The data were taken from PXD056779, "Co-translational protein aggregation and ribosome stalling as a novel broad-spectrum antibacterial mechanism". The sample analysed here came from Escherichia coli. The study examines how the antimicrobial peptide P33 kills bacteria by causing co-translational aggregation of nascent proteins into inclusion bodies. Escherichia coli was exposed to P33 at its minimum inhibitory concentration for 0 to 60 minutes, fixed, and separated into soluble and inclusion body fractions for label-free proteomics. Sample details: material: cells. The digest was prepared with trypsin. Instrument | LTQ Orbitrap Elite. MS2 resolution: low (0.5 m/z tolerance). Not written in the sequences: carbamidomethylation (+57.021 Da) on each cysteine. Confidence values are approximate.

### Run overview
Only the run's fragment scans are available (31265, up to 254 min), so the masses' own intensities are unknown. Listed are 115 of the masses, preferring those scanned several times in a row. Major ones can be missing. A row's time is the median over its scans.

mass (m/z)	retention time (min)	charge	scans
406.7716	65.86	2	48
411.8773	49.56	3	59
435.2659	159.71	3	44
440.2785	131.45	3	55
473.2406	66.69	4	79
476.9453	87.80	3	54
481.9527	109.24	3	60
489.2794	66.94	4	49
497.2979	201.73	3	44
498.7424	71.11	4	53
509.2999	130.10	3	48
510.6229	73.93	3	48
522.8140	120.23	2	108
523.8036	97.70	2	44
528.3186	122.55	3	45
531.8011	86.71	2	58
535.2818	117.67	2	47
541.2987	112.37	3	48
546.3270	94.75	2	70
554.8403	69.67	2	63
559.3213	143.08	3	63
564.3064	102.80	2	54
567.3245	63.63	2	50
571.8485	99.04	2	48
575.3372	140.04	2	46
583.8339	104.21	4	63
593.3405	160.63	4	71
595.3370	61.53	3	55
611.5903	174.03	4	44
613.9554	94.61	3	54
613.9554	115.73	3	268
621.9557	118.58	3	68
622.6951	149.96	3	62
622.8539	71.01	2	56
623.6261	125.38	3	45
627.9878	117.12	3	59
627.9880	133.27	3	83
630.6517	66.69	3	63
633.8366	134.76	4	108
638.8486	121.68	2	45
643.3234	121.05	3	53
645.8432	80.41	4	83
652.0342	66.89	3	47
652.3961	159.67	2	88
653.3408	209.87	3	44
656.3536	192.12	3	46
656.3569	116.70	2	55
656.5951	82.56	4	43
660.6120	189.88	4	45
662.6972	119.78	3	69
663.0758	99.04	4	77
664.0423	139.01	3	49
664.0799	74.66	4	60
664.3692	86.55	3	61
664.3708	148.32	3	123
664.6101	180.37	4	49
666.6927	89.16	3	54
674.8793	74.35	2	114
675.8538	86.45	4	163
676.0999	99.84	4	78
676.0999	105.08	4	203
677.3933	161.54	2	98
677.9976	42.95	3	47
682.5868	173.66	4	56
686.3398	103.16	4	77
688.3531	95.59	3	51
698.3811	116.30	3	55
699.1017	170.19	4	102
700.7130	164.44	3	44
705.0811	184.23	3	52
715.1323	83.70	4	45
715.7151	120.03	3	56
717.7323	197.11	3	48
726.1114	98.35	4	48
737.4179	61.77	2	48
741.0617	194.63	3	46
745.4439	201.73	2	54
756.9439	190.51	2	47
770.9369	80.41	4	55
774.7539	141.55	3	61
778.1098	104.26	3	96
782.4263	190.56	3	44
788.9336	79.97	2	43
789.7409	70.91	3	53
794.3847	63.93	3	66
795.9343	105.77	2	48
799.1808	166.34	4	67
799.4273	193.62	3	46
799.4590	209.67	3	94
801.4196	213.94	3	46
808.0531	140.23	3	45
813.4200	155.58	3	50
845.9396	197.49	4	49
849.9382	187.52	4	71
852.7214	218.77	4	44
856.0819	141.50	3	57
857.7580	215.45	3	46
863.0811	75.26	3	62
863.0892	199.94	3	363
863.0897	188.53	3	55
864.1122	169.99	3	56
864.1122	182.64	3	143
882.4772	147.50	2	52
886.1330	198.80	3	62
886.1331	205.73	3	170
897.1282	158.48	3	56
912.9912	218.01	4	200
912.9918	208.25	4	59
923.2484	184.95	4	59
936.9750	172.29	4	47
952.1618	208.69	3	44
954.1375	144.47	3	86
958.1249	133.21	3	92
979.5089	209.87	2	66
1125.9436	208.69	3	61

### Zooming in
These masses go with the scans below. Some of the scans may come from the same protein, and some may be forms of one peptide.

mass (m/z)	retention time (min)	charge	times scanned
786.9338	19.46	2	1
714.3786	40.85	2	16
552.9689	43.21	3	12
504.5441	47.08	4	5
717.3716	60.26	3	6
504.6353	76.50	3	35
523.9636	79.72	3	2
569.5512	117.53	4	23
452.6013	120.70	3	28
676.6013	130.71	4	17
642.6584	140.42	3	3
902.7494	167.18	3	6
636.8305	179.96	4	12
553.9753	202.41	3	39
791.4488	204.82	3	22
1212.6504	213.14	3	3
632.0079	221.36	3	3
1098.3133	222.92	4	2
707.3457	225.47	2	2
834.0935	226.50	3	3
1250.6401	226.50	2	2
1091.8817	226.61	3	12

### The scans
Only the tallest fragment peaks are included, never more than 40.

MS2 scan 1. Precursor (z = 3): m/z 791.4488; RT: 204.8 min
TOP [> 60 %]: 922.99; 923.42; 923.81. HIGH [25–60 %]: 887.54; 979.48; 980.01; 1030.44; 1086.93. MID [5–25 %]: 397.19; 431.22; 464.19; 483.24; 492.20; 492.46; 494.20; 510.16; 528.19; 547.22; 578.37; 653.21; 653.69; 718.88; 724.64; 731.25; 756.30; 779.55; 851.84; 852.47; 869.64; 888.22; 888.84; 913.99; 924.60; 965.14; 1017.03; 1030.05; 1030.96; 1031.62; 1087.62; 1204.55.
Match: VTITIAADSIETAVKSELVNVAK
Confidence: probable
Peak identities: 397.19 b4-18 | 431.22 y4 | 494.20 y9^2 | 528.19 b5 | 653.69 y19^3 | 851.84 y16^2 | 887.54 y17^2 | 922.99 y18^2 | 979.48 y19^2 | 1030.44 y20^2 | 1086.93 y21^2

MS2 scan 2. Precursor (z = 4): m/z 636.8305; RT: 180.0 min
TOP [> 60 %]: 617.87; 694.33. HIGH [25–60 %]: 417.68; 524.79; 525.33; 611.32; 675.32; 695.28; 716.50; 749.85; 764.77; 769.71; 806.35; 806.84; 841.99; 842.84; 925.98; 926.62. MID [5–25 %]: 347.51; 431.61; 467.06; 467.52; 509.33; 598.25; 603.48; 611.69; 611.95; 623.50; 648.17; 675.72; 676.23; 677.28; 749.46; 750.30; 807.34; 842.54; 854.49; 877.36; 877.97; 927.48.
Match: THREGLPAADFSVFYHLISIDR
Confidence: probable
Peak identities: 467.52 b9^2 | 524.79 b10^2 | 598.25 b11^2 | 603.48 y5 | 617.87 y16^3 | 648.17 b17^3 | 675.32 y11^2 | 694.33 b6 | 695.28 b6+i | 716.50 y6 | 764.77 b14^2 | 769.71 y20^3 | 806.35 y13^2 | 841.99 y14^2 | 877.36 y15^2 | 925.98 y16^2

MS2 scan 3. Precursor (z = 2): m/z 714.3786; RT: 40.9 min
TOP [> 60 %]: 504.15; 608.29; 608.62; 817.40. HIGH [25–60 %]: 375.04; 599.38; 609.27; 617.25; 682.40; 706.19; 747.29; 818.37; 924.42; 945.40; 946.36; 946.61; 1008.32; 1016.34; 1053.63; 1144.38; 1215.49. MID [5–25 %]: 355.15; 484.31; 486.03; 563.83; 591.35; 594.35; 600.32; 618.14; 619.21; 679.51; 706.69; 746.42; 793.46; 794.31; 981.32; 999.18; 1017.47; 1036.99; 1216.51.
Match: IVAQAQAEIEAER
Confidence: confident
Peak identities: 375.04 y3 | 504.15 y4 | 563.83 y10-18^2 | 594.35 b6-17 | 608.29 y11^2 | 617.25 y5 | 682.40 b7 | 746.42 y6 | 793.46 b8-18 | 794.31 b8-17 | 817.40 y7 | 818.37 y7+i | 924.42 b9 | 945.40 y8 | 946.36 y8+i | 1016.34 y9 | 1017.47 y9+i | 1053.63 b10 | 1144.38 y10 | 1215.49 y11 | 1216.51 y11+i

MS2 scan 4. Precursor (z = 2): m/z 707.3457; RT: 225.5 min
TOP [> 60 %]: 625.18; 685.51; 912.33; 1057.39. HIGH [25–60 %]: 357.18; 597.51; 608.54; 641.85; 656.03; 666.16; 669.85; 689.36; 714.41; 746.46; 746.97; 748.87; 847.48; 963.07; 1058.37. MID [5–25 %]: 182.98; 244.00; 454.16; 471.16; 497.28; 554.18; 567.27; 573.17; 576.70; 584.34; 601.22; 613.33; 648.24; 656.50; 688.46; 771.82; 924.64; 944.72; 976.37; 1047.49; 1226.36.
Match: GWLPLFDFAYQG
Confidence: confident
Peak identities: 244.00 b2 | 357.18 b3 | 454.16 b4 | 567.27 b5 or y5-18 | 714.41 b6 | 847.48 y7 | 976.37 b8 | 1047.49 b9 | 1057.39 y9 | 1058.37 y9+i

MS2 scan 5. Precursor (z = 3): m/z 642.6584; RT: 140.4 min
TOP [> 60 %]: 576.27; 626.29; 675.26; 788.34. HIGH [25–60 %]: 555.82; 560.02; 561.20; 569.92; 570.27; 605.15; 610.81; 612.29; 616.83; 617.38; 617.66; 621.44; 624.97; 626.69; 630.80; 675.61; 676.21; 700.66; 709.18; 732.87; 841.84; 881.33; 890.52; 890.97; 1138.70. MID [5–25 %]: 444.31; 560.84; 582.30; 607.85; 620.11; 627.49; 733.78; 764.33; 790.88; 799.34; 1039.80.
Match: TRAETFGFEVIVDDAQK
Confidence: confident
Peak identities: 444.31 y8^2 or y4-17 | 569.92 b10^2 | 576.27 y5 | 582.30 y10^2 | 610.81 y11^2 | 626.29 b11^2 | 675.26 y6 | 788.34 y7 | 799.34 y14^2 | 890.52 b16^2 | 1138.70 b10

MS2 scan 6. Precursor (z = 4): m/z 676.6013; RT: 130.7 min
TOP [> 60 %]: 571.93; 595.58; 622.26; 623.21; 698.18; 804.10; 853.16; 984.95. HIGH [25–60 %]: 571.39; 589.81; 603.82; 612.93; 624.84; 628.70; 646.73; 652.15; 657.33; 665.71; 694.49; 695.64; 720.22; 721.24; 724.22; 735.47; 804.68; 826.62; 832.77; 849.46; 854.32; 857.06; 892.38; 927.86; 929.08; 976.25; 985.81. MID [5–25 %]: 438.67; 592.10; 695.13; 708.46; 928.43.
Match: AAQLHIQITAHSPASADAANIEQAFK
Confidence: probable
Peak identities: 438.67 b8^2 | 622.26 y5 | 695.13 b21^3 | 735.47 y6 | 849.46 y7 | 857.06 b17^2 | 892.38 b18^2 | 927.86 b19^2 | 976.25 b20-18^2 | 984.95 b20^2

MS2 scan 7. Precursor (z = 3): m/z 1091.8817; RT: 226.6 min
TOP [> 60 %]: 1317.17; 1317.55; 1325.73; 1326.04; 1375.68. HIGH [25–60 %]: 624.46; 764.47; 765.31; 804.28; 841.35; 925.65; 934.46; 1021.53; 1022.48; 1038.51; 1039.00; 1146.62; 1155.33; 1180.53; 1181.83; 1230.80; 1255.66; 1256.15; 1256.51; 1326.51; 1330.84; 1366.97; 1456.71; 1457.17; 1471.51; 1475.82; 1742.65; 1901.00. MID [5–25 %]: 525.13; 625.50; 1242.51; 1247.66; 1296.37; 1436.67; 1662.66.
Match: DFVYVGDVADVNLWFLENGVSGIFNLGTGR
Confidence: probable
Peak identities: 525.13 b4 | 624.46 b5 | 764.47 y7 | 841.35 y16^2 | 934.46 y9 | 1021.53 y10 | 1180.53 b11 | 1255.66 b23^2 | 1326.04 y25^2 | 1375.68 y26^2 | 1457.17 y27^2 | 1471.51 b27^2

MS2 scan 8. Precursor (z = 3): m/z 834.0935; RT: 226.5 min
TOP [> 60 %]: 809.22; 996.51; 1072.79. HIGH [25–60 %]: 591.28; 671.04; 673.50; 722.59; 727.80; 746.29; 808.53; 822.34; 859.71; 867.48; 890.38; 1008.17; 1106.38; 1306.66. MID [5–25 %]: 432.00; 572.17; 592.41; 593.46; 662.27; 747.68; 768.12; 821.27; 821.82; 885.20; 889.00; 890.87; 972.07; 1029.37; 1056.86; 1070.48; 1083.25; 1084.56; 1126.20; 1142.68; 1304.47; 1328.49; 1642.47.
Match: GSLVSDLIVYLGSIDFVMSDVDR
Confidence: probable
Peak identities: 591.28 y5 | 662.27 y12-17^2 or y12-18^2 | 671.04 y12^2 | 722.59 y6 | 727.80 y13^2 | 809.22 y14^2 | 821.27 y7 | 890.38 b17^2 | 1029.37 y18^2 or b10-18 | 1056.86 b20^2 | 1072.79 y19^2 | 1083.25 y9 | 1106.38 b21^2 | 1142.68 b11-18 | 1304.47 b13

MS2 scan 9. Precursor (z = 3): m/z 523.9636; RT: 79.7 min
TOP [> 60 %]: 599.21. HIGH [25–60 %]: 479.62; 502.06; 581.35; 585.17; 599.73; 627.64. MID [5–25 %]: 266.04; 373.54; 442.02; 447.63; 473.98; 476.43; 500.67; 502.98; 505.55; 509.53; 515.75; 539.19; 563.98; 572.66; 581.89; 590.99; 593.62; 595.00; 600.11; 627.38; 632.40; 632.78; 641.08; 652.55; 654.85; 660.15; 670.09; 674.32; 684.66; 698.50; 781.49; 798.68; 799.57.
Match: LPEQFRSLEPVVR
Confidence: probable
Peak identities: 373.54 y3 | 599.21 b10^2 or y5 | 698.50 b12^2

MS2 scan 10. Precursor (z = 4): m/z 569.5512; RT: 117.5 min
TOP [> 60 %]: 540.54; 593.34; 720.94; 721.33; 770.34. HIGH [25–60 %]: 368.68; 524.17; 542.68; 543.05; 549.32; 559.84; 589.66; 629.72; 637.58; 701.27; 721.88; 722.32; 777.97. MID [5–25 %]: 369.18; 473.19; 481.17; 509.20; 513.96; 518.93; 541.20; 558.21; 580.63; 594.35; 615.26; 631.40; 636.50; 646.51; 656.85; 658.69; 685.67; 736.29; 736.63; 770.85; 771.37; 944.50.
Match: AHLAPFVPGHSVVQIEGM[Oxidation]LTR
Confidence: probable
Peak identities: 368.68 b7^2 | 481.17 b14^3 | 518.93 b15^3 | 558.21 b11^2 | 593.34 y5 | 594.35 y5+i | 656.85 b13^2 | 701.27 b20^3 | 721.33 b14^2 | 736.29 b7 | 770.34 y14^2

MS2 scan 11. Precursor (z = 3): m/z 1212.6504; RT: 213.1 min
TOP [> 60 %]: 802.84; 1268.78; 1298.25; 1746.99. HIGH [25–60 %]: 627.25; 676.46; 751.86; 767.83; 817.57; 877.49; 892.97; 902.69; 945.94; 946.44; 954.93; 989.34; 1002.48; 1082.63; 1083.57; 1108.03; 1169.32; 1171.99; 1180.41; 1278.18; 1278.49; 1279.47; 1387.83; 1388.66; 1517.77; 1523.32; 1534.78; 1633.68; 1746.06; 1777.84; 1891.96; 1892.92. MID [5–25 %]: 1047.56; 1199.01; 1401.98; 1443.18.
Match: ITLQN[Deamidated]GKLNVPENPIIPYIEGDGIGVDVTPAM[Oxidation]LK
Confidence: unlikely
Alternative assignments: ITLQNGKLN[Deamidated]VPENPIIPYIEGDGIGVDVTPAM[Oxidation]LK (unlikely); ITLQNGKLNVPEN[Deamidated]PIIPYIEGDGIGVDVTPAM[Oxidation]LK (unlikely)
The peaks do not settle the modification site.
Peak identities, taking the likeliest candidate: 676.46 y6 | 946.44 y18^2 | 989.34 y9 | 1002.48 y19^2 | 1082.63 b10 | 1108.03 y21^2 | 1388.66 y14 | 1517.77 y15 | 1746.06 b16

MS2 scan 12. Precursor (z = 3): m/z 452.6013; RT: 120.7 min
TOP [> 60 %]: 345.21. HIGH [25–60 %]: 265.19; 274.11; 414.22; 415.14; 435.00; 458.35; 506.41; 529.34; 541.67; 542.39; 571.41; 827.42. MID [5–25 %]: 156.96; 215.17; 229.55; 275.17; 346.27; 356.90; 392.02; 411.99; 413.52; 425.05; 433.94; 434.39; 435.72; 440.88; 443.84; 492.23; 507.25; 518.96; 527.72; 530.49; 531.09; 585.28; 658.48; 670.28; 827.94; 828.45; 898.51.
Match: DVKIEIEAIAVR
Confidence: probable
Peak identities: 215.17 b2 | 265.19 y5^2 | 274.11 y2 | 345.21 y3 | 414.22 b7^2 | 440.88 b8-18^2 | 458.35 y4 | 506.41 b9^2 | 529.34 y5 | 530.49 y5+i | 541.67 b10^2 | 571.41 y10^2 | 585.28 b5 | 658.48 y6 | 827.42 b7 | 898.51 b8

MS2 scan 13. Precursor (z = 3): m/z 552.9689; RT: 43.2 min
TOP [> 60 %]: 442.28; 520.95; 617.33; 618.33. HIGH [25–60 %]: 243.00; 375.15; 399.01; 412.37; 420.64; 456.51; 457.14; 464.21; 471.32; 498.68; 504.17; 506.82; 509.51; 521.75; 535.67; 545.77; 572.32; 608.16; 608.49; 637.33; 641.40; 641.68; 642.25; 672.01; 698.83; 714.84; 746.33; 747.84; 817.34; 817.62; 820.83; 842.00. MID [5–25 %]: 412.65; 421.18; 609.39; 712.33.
Relative to scan 3, this peptide measures about 229.14 Da heavier. Shared peaks include scan 3's y3, y4, y5, y6, y7 and y11^2.
Match: TKIVAQAQAEIEAER
Confidence: confident
Peak identities: 375.15 y3 | 420.64 b8^2 | 442.28 b4 | 456.51 b9^2 | 504.17 y4 | 520.95 b10^2 | 608.49 y11^2 | 617.33 y5 | 641.40 b6 | 641.68 b12^2 | 712.33 b7 | 714.84 y13^2 | 746.33 y6 | 817.34 y7

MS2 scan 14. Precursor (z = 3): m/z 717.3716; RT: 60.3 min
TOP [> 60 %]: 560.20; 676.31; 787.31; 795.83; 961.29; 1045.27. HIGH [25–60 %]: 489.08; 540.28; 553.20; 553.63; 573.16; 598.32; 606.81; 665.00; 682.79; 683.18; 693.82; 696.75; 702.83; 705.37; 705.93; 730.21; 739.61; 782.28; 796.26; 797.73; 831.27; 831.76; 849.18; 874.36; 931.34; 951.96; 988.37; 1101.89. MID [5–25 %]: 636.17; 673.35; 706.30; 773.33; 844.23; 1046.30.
Match: TKHYDYIAIGGGSGGIASINR
Confidence: confident
Peak identities: 489.08 y4 | 553.20 b9^2 | 560.20 y5 | 573.16 b10-17^2 or b10-18^2 | 673.35 y6 | 682.79 b13^2 | 730.21 y7 | 739.61 b15^2 | 787.31 y8 | 795.83 b16^2 | 831.27 b17^2 | 874.36 y9 | 931.34 y10 or b19^2 | 951.96 y19-18^2 | 961.29 y19^2 | 988.37 y11 or b20^2

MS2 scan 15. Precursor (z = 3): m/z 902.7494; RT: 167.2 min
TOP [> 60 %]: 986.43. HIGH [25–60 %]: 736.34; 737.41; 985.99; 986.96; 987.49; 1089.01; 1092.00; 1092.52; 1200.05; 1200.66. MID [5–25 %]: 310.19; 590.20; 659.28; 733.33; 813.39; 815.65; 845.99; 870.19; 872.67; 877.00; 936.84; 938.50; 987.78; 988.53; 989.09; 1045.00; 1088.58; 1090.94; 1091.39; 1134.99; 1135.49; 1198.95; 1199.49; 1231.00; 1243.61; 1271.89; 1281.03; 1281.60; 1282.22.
Match: RLDDVYGDRNLFCSCVPISEYQ
Confidence: probable
Peak identities: 310.19 y2 | 659.28 b11^2 | 733.33 b12^2 | 736.34 y6 | 737.41 y6+i | 936.84 b15^2 | 986.43 b16^2 | 1091.39 b18^2 | 1134.99 b19^2 | 1199.49 b20^2 | 1281.03 b21^2

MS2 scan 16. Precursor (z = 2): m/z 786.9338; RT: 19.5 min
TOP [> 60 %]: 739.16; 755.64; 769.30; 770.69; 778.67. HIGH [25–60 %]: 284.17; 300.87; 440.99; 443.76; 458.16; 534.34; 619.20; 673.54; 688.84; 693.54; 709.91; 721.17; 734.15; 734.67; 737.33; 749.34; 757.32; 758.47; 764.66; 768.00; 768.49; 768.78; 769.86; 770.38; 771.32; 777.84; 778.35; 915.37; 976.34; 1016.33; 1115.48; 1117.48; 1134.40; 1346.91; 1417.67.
Match: TRAEVTGSGKKPWR
Confidence: probable
Peak identities: 458.16 y3 or b4 | 771.32 y6 | 777.84 p-18^2 | 915.37 y8 | 1016.33 y9 | 1115.48 y10

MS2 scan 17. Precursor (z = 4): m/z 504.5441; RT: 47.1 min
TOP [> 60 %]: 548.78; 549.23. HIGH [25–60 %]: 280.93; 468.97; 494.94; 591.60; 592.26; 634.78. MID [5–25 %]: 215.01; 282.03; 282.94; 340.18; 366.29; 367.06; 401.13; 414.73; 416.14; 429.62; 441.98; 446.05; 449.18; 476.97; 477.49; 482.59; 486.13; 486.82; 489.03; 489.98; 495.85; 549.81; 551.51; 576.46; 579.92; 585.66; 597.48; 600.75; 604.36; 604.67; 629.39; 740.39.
Match: LEKEYQQPISGQLLLKK
Confidence: possible
Peak identities: 548.78 y10^2 | 597.48 y5-17 | 634.78 y16^3

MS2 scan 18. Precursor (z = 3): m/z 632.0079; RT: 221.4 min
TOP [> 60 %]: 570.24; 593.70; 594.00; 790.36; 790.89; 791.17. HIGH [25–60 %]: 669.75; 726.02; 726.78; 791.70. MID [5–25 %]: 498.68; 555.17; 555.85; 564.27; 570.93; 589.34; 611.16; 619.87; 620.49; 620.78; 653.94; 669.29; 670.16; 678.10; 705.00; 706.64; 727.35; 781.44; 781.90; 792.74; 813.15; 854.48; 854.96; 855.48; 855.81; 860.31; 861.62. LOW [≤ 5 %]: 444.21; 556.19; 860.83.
Match: DAKELVELFFEEIRR
Confidence: confident
Peak identities: 498.68 y7^2 | 570.24 y13^3 | 593.70 y14^3 | 619.87 y9^2 | 669.75 y10^2 | 726.02 y11^2 or b12^2 | 790.36 y12^2 | 854.96 y13^2 | 860.31 b14^2

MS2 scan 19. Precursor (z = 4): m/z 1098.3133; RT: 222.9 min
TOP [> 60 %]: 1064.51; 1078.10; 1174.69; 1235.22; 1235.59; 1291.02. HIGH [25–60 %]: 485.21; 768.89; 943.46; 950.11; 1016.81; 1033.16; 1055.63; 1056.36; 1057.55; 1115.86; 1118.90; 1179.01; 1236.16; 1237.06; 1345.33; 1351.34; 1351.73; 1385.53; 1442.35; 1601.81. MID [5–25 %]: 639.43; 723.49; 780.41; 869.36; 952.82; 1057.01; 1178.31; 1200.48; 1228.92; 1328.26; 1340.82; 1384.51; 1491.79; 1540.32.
Match: IVQSGQSWQQGPIVLNWLDIQDSFDASGFNLIIHEVAHK
Confidence: possible
Peak identities: 485.21 b5 | 869.36 b8-17 | 943.46 y17^2 | 1064.51 y19^2 | 1179.01 y21^2 | 1235.22 y22^2 | 1328.26 y23^2 | 1385.53 y24^2

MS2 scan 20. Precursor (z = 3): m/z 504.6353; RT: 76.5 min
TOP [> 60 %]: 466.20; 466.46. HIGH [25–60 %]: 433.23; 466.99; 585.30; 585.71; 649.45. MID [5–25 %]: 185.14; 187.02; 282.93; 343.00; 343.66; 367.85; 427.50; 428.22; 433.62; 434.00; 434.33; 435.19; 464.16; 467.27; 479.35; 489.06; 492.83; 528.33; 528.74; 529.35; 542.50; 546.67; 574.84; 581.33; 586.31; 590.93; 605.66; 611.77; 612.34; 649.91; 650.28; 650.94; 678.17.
Match: DVKIEIEAIAVRR
Confidence: probable
Peak identities: 187.02 a2 | 343.00 b3 or y6^2 | 428.22 a4 | 433.23 y11^3 | 464.16 y8^2 | 466.46 y12^3 | 528.74 y9^2 | 585.71 y10^2 | 649.45 y11^2

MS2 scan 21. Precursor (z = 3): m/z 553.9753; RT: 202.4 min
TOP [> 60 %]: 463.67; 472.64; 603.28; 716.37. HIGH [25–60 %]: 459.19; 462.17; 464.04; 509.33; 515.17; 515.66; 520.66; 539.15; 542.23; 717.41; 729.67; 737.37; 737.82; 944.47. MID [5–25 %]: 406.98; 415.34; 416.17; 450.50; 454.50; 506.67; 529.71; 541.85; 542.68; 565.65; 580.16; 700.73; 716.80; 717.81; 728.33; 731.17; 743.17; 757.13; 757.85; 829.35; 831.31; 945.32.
Match: no peptide assigned

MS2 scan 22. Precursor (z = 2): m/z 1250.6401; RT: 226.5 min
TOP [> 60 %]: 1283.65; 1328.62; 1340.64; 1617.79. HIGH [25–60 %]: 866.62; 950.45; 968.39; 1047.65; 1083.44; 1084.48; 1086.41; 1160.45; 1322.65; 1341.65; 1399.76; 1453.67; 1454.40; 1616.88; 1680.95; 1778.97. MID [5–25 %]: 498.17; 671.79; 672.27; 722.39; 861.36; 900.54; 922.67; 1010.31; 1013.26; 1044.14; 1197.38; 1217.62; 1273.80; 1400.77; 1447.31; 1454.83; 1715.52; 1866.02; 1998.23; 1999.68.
Match: GSLVSDLIVYLGSIDFVMSDVDR
Confidence: probable
Peak identities: 672.27 b7 | 722.39 y6 | 866.62 b9-18 | 950.45 y8-18 | 968.39 y8 | 1047.65 b10 | 1083.44 y9 | 1084.48 y9+i | 1160.45 b11 | 1217.62 b12 | 1283.65 y11 | 1340.64 y12 | 1341.65 y12+i | 1399.76 b14-18 | 1400.77 b14-18+i | 1453.67 y13 | 1616.88 y14 | 1778.97 b17

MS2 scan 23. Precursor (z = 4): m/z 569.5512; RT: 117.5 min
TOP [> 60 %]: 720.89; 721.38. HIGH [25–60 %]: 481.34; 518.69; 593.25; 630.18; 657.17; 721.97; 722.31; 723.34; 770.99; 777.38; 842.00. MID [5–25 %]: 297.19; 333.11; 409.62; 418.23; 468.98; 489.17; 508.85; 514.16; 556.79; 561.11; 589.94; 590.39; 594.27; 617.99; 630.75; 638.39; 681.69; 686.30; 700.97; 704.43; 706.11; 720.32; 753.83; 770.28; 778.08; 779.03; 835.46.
The same precursor as scan 10 and at about the same time. Shared peaks include scan 10's b13^2, b14^2, y5 and y14^2.
Match: AHLAPFVPGHSVVQIEGM[Oxidation]LTR
Confidence: likely
Peak identities: 297.19 y5^2 | 418.23 y7^2 | 514.16 b10^2 or y14^3 | 593.25 y5 | 657.17 b13^2 | 720.89 b14^2 | 770.28 y14^2 | 777.38 b15^2 | 835.46 y7 | 842.00 b16^2

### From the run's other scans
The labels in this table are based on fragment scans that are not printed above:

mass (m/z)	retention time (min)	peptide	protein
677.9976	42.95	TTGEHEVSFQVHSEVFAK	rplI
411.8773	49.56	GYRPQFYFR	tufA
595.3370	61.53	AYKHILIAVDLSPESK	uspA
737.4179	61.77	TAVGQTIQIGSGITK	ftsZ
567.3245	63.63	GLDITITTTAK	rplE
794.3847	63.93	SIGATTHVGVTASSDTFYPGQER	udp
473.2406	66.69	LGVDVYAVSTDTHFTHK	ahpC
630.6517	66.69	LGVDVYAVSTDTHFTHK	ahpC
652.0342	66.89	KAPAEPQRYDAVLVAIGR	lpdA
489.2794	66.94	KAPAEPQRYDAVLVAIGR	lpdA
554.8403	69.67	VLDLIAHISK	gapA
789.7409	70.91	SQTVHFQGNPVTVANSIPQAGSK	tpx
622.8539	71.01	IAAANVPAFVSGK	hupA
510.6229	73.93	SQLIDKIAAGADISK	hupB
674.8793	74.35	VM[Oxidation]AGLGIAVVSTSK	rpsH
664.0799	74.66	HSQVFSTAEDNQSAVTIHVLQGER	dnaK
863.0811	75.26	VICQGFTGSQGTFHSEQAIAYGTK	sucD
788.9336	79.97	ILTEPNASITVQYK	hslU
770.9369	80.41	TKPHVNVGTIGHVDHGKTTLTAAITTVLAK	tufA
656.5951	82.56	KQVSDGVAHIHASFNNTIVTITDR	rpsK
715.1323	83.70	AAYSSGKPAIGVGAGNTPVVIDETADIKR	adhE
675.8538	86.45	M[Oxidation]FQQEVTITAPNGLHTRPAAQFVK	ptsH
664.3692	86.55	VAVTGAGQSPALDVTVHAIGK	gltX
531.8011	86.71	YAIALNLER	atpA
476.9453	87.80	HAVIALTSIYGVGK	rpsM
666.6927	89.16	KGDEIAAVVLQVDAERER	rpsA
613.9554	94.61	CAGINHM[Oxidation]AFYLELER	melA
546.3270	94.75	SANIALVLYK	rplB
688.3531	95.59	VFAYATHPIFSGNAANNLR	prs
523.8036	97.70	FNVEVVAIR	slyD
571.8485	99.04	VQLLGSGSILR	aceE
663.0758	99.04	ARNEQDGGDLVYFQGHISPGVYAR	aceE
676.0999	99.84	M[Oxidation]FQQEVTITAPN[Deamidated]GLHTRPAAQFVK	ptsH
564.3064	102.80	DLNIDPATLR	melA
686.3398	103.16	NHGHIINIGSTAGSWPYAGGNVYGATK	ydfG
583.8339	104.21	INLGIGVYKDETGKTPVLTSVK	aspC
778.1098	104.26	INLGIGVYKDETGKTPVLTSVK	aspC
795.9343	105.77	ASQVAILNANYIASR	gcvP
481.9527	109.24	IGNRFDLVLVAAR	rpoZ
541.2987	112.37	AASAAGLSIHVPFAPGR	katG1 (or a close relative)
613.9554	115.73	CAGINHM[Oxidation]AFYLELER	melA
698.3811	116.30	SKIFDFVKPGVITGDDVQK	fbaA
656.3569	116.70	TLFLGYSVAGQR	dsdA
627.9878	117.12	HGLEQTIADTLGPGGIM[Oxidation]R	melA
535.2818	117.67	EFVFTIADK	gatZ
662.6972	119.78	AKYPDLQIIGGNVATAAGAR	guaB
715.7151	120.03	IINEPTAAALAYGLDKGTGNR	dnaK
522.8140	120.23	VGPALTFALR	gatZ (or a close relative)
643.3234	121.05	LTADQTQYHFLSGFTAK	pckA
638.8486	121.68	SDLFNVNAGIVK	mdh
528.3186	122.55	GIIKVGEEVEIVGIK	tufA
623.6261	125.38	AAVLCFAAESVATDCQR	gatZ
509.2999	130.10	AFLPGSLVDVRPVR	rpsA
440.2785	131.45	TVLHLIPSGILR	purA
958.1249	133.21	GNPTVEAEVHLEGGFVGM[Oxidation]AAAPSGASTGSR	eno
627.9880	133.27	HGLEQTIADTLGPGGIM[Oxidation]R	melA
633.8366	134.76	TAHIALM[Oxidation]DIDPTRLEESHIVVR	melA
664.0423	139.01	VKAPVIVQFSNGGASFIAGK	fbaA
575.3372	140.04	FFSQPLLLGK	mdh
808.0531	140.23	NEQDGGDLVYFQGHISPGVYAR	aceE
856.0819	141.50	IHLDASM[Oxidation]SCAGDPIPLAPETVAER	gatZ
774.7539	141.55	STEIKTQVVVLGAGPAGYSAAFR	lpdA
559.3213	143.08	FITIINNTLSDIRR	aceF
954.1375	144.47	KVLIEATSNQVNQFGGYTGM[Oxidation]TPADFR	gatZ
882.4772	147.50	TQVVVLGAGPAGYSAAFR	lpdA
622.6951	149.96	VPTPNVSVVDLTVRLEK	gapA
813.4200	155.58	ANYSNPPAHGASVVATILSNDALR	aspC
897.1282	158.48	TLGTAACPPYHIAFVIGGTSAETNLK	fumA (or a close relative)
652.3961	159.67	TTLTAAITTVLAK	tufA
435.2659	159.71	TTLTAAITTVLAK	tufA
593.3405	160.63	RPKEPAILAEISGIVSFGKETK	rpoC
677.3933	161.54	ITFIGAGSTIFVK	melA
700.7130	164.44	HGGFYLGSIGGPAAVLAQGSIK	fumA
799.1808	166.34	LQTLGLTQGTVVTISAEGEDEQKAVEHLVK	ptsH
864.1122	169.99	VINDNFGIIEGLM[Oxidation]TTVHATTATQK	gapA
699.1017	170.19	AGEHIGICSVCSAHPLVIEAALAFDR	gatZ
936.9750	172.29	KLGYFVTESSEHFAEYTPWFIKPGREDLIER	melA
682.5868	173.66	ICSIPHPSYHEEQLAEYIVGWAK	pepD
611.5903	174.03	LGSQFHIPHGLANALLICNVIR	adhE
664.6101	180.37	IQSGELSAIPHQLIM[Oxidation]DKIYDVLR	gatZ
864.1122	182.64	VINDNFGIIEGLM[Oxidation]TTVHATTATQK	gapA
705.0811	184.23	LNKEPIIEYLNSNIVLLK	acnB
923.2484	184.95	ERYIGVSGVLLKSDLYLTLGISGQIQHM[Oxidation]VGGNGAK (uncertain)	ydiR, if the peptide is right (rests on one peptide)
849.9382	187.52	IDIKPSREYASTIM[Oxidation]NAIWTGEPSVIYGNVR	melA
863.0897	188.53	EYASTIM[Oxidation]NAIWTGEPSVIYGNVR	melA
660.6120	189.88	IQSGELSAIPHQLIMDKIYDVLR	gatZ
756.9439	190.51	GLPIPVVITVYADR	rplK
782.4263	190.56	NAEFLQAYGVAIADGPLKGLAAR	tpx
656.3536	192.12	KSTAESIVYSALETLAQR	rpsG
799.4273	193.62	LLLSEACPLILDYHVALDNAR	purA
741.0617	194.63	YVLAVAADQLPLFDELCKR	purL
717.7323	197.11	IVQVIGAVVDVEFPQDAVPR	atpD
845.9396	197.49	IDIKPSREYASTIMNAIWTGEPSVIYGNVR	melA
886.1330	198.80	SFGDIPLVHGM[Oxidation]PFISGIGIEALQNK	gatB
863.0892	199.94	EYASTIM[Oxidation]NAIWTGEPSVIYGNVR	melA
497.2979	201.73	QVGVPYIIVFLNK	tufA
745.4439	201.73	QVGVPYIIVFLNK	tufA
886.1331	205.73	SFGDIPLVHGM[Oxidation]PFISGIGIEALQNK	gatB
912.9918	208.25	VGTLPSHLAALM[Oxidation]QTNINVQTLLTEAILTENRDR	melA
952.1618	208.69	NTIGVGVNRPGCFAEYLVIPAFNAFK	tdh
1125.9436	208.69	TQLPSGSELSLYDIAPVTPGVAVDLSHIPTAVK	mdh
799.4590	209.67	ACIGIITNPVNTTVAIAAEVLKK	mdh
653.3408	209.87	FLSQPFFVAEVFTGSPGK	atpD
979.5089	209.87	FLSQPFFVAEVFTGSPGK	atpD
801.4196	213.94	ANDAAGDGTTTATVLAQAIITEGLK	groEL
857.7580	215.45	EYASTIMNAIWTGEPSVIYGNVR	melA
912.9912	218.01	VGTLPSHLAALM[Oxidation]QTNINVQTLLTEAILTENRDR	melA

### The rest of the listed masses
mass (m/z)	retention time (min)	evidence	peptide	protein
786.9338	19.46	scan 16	TRAEVTGSGKKPWR	rplD
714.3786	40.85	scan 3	IVAQAQAEIEAER	atpF
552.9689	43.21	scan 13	TKIVAQAQAEIEAER	atpF
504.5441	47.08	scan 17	LEKEYQQPISGQLLLKK (uncertain)	dsdA, if the peptide is right
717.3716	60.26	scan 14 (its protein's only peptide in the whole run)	TKHYDYIAIGGGSGGIASINR	gor (rests on one peptide)
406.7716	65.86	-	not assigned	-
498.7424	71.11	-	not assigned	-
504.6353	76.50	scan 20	DVKIEIEAIAVRR	ridA
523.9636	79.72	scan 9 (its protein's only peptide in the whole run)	LPEQFRSLEPVVR	yicC (rests on one peptide)
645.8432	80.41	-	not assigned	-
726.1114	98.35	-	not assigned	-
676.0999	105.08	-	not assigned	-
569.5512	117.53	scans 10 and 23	AHLAPFVPGHSVVQIEGM[Oxidation]LTR	gcvP
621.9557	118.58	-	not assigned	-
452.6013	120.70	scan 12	DVKIEIEAIAVR	ridA (or a close relative)
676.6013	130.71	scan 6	AAQLHIQITAHSPASADAANIEQAFK	gcvR
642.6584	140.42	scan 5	TRAETFGFEVIVDDAQK	gcvP
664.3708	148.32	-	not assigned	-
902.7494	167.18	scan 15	RLDDVYGDRNLFCSCVPISEYQ	gcvP
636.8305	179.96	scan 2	THREGLPAADFSVFYHLISIDR	nuoC
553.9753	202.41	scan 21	not assigned	-
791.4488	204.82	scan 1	VTITIAADSIETAVKSELVNVAK	tig
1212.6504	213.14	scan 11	ITLQN[Deamidated]GKLNVPENPIIPYIEGDGIGVDVTPAM[Oxidation]LK (only a guess)	icd, if the peptide is right
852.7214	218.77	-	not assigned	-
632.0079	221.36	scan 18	DAKELVELFFEEIRR	ihfA
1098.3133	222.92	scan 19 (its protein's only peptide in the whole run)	IVQSGQSWQQGPIVLNWLDIQDSFDASGFNLIIHEVAHK (uncertain)	mtfA, if the peptide is right (rests on one peptide)
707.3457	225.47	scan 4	GWLPLFDFAYQG	aspC
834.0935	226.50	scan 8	GSLVSDLIVYLGSIDFVMSDVDR	nuoC
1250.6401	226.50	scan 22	GSLVSDLIVYLGSIDFVMSDVDR	nuoC
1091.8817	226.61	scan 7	DFVYVGDVADVNLWFLENGVSGIFNLGTGR	hldD

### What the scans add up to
- Scans 2, 8 and 22: 2 peptides of NADH-quinone oxidoreductase subunit C/D (nuoC, Q8XCW9). These scans cover residues 86-107 and 578-600 of its 600 residues.
- Scans 3 and 13: 2 peptides of ATP synthase subunit b (atpF, P0ABA2). These scans cover residues 99-113 of its 156 residues.
- Scans 5, 10 and 15: 3 peptides of Glycine dehydrogenase (decarboxylating) (gcvP, P33195). These scans cover residues 189-205, 728-748 and 936-957 of its 957 residues. Scan 23 may belong here too.
- Scans 12 and 20: 2 peptides of 2-iminobutanoate/2-iminopropanoate deaminase (ridA, P0AF93). These scans cover residues 116-128 of its 128 residues. 1 of the peptides could also come from a close relative.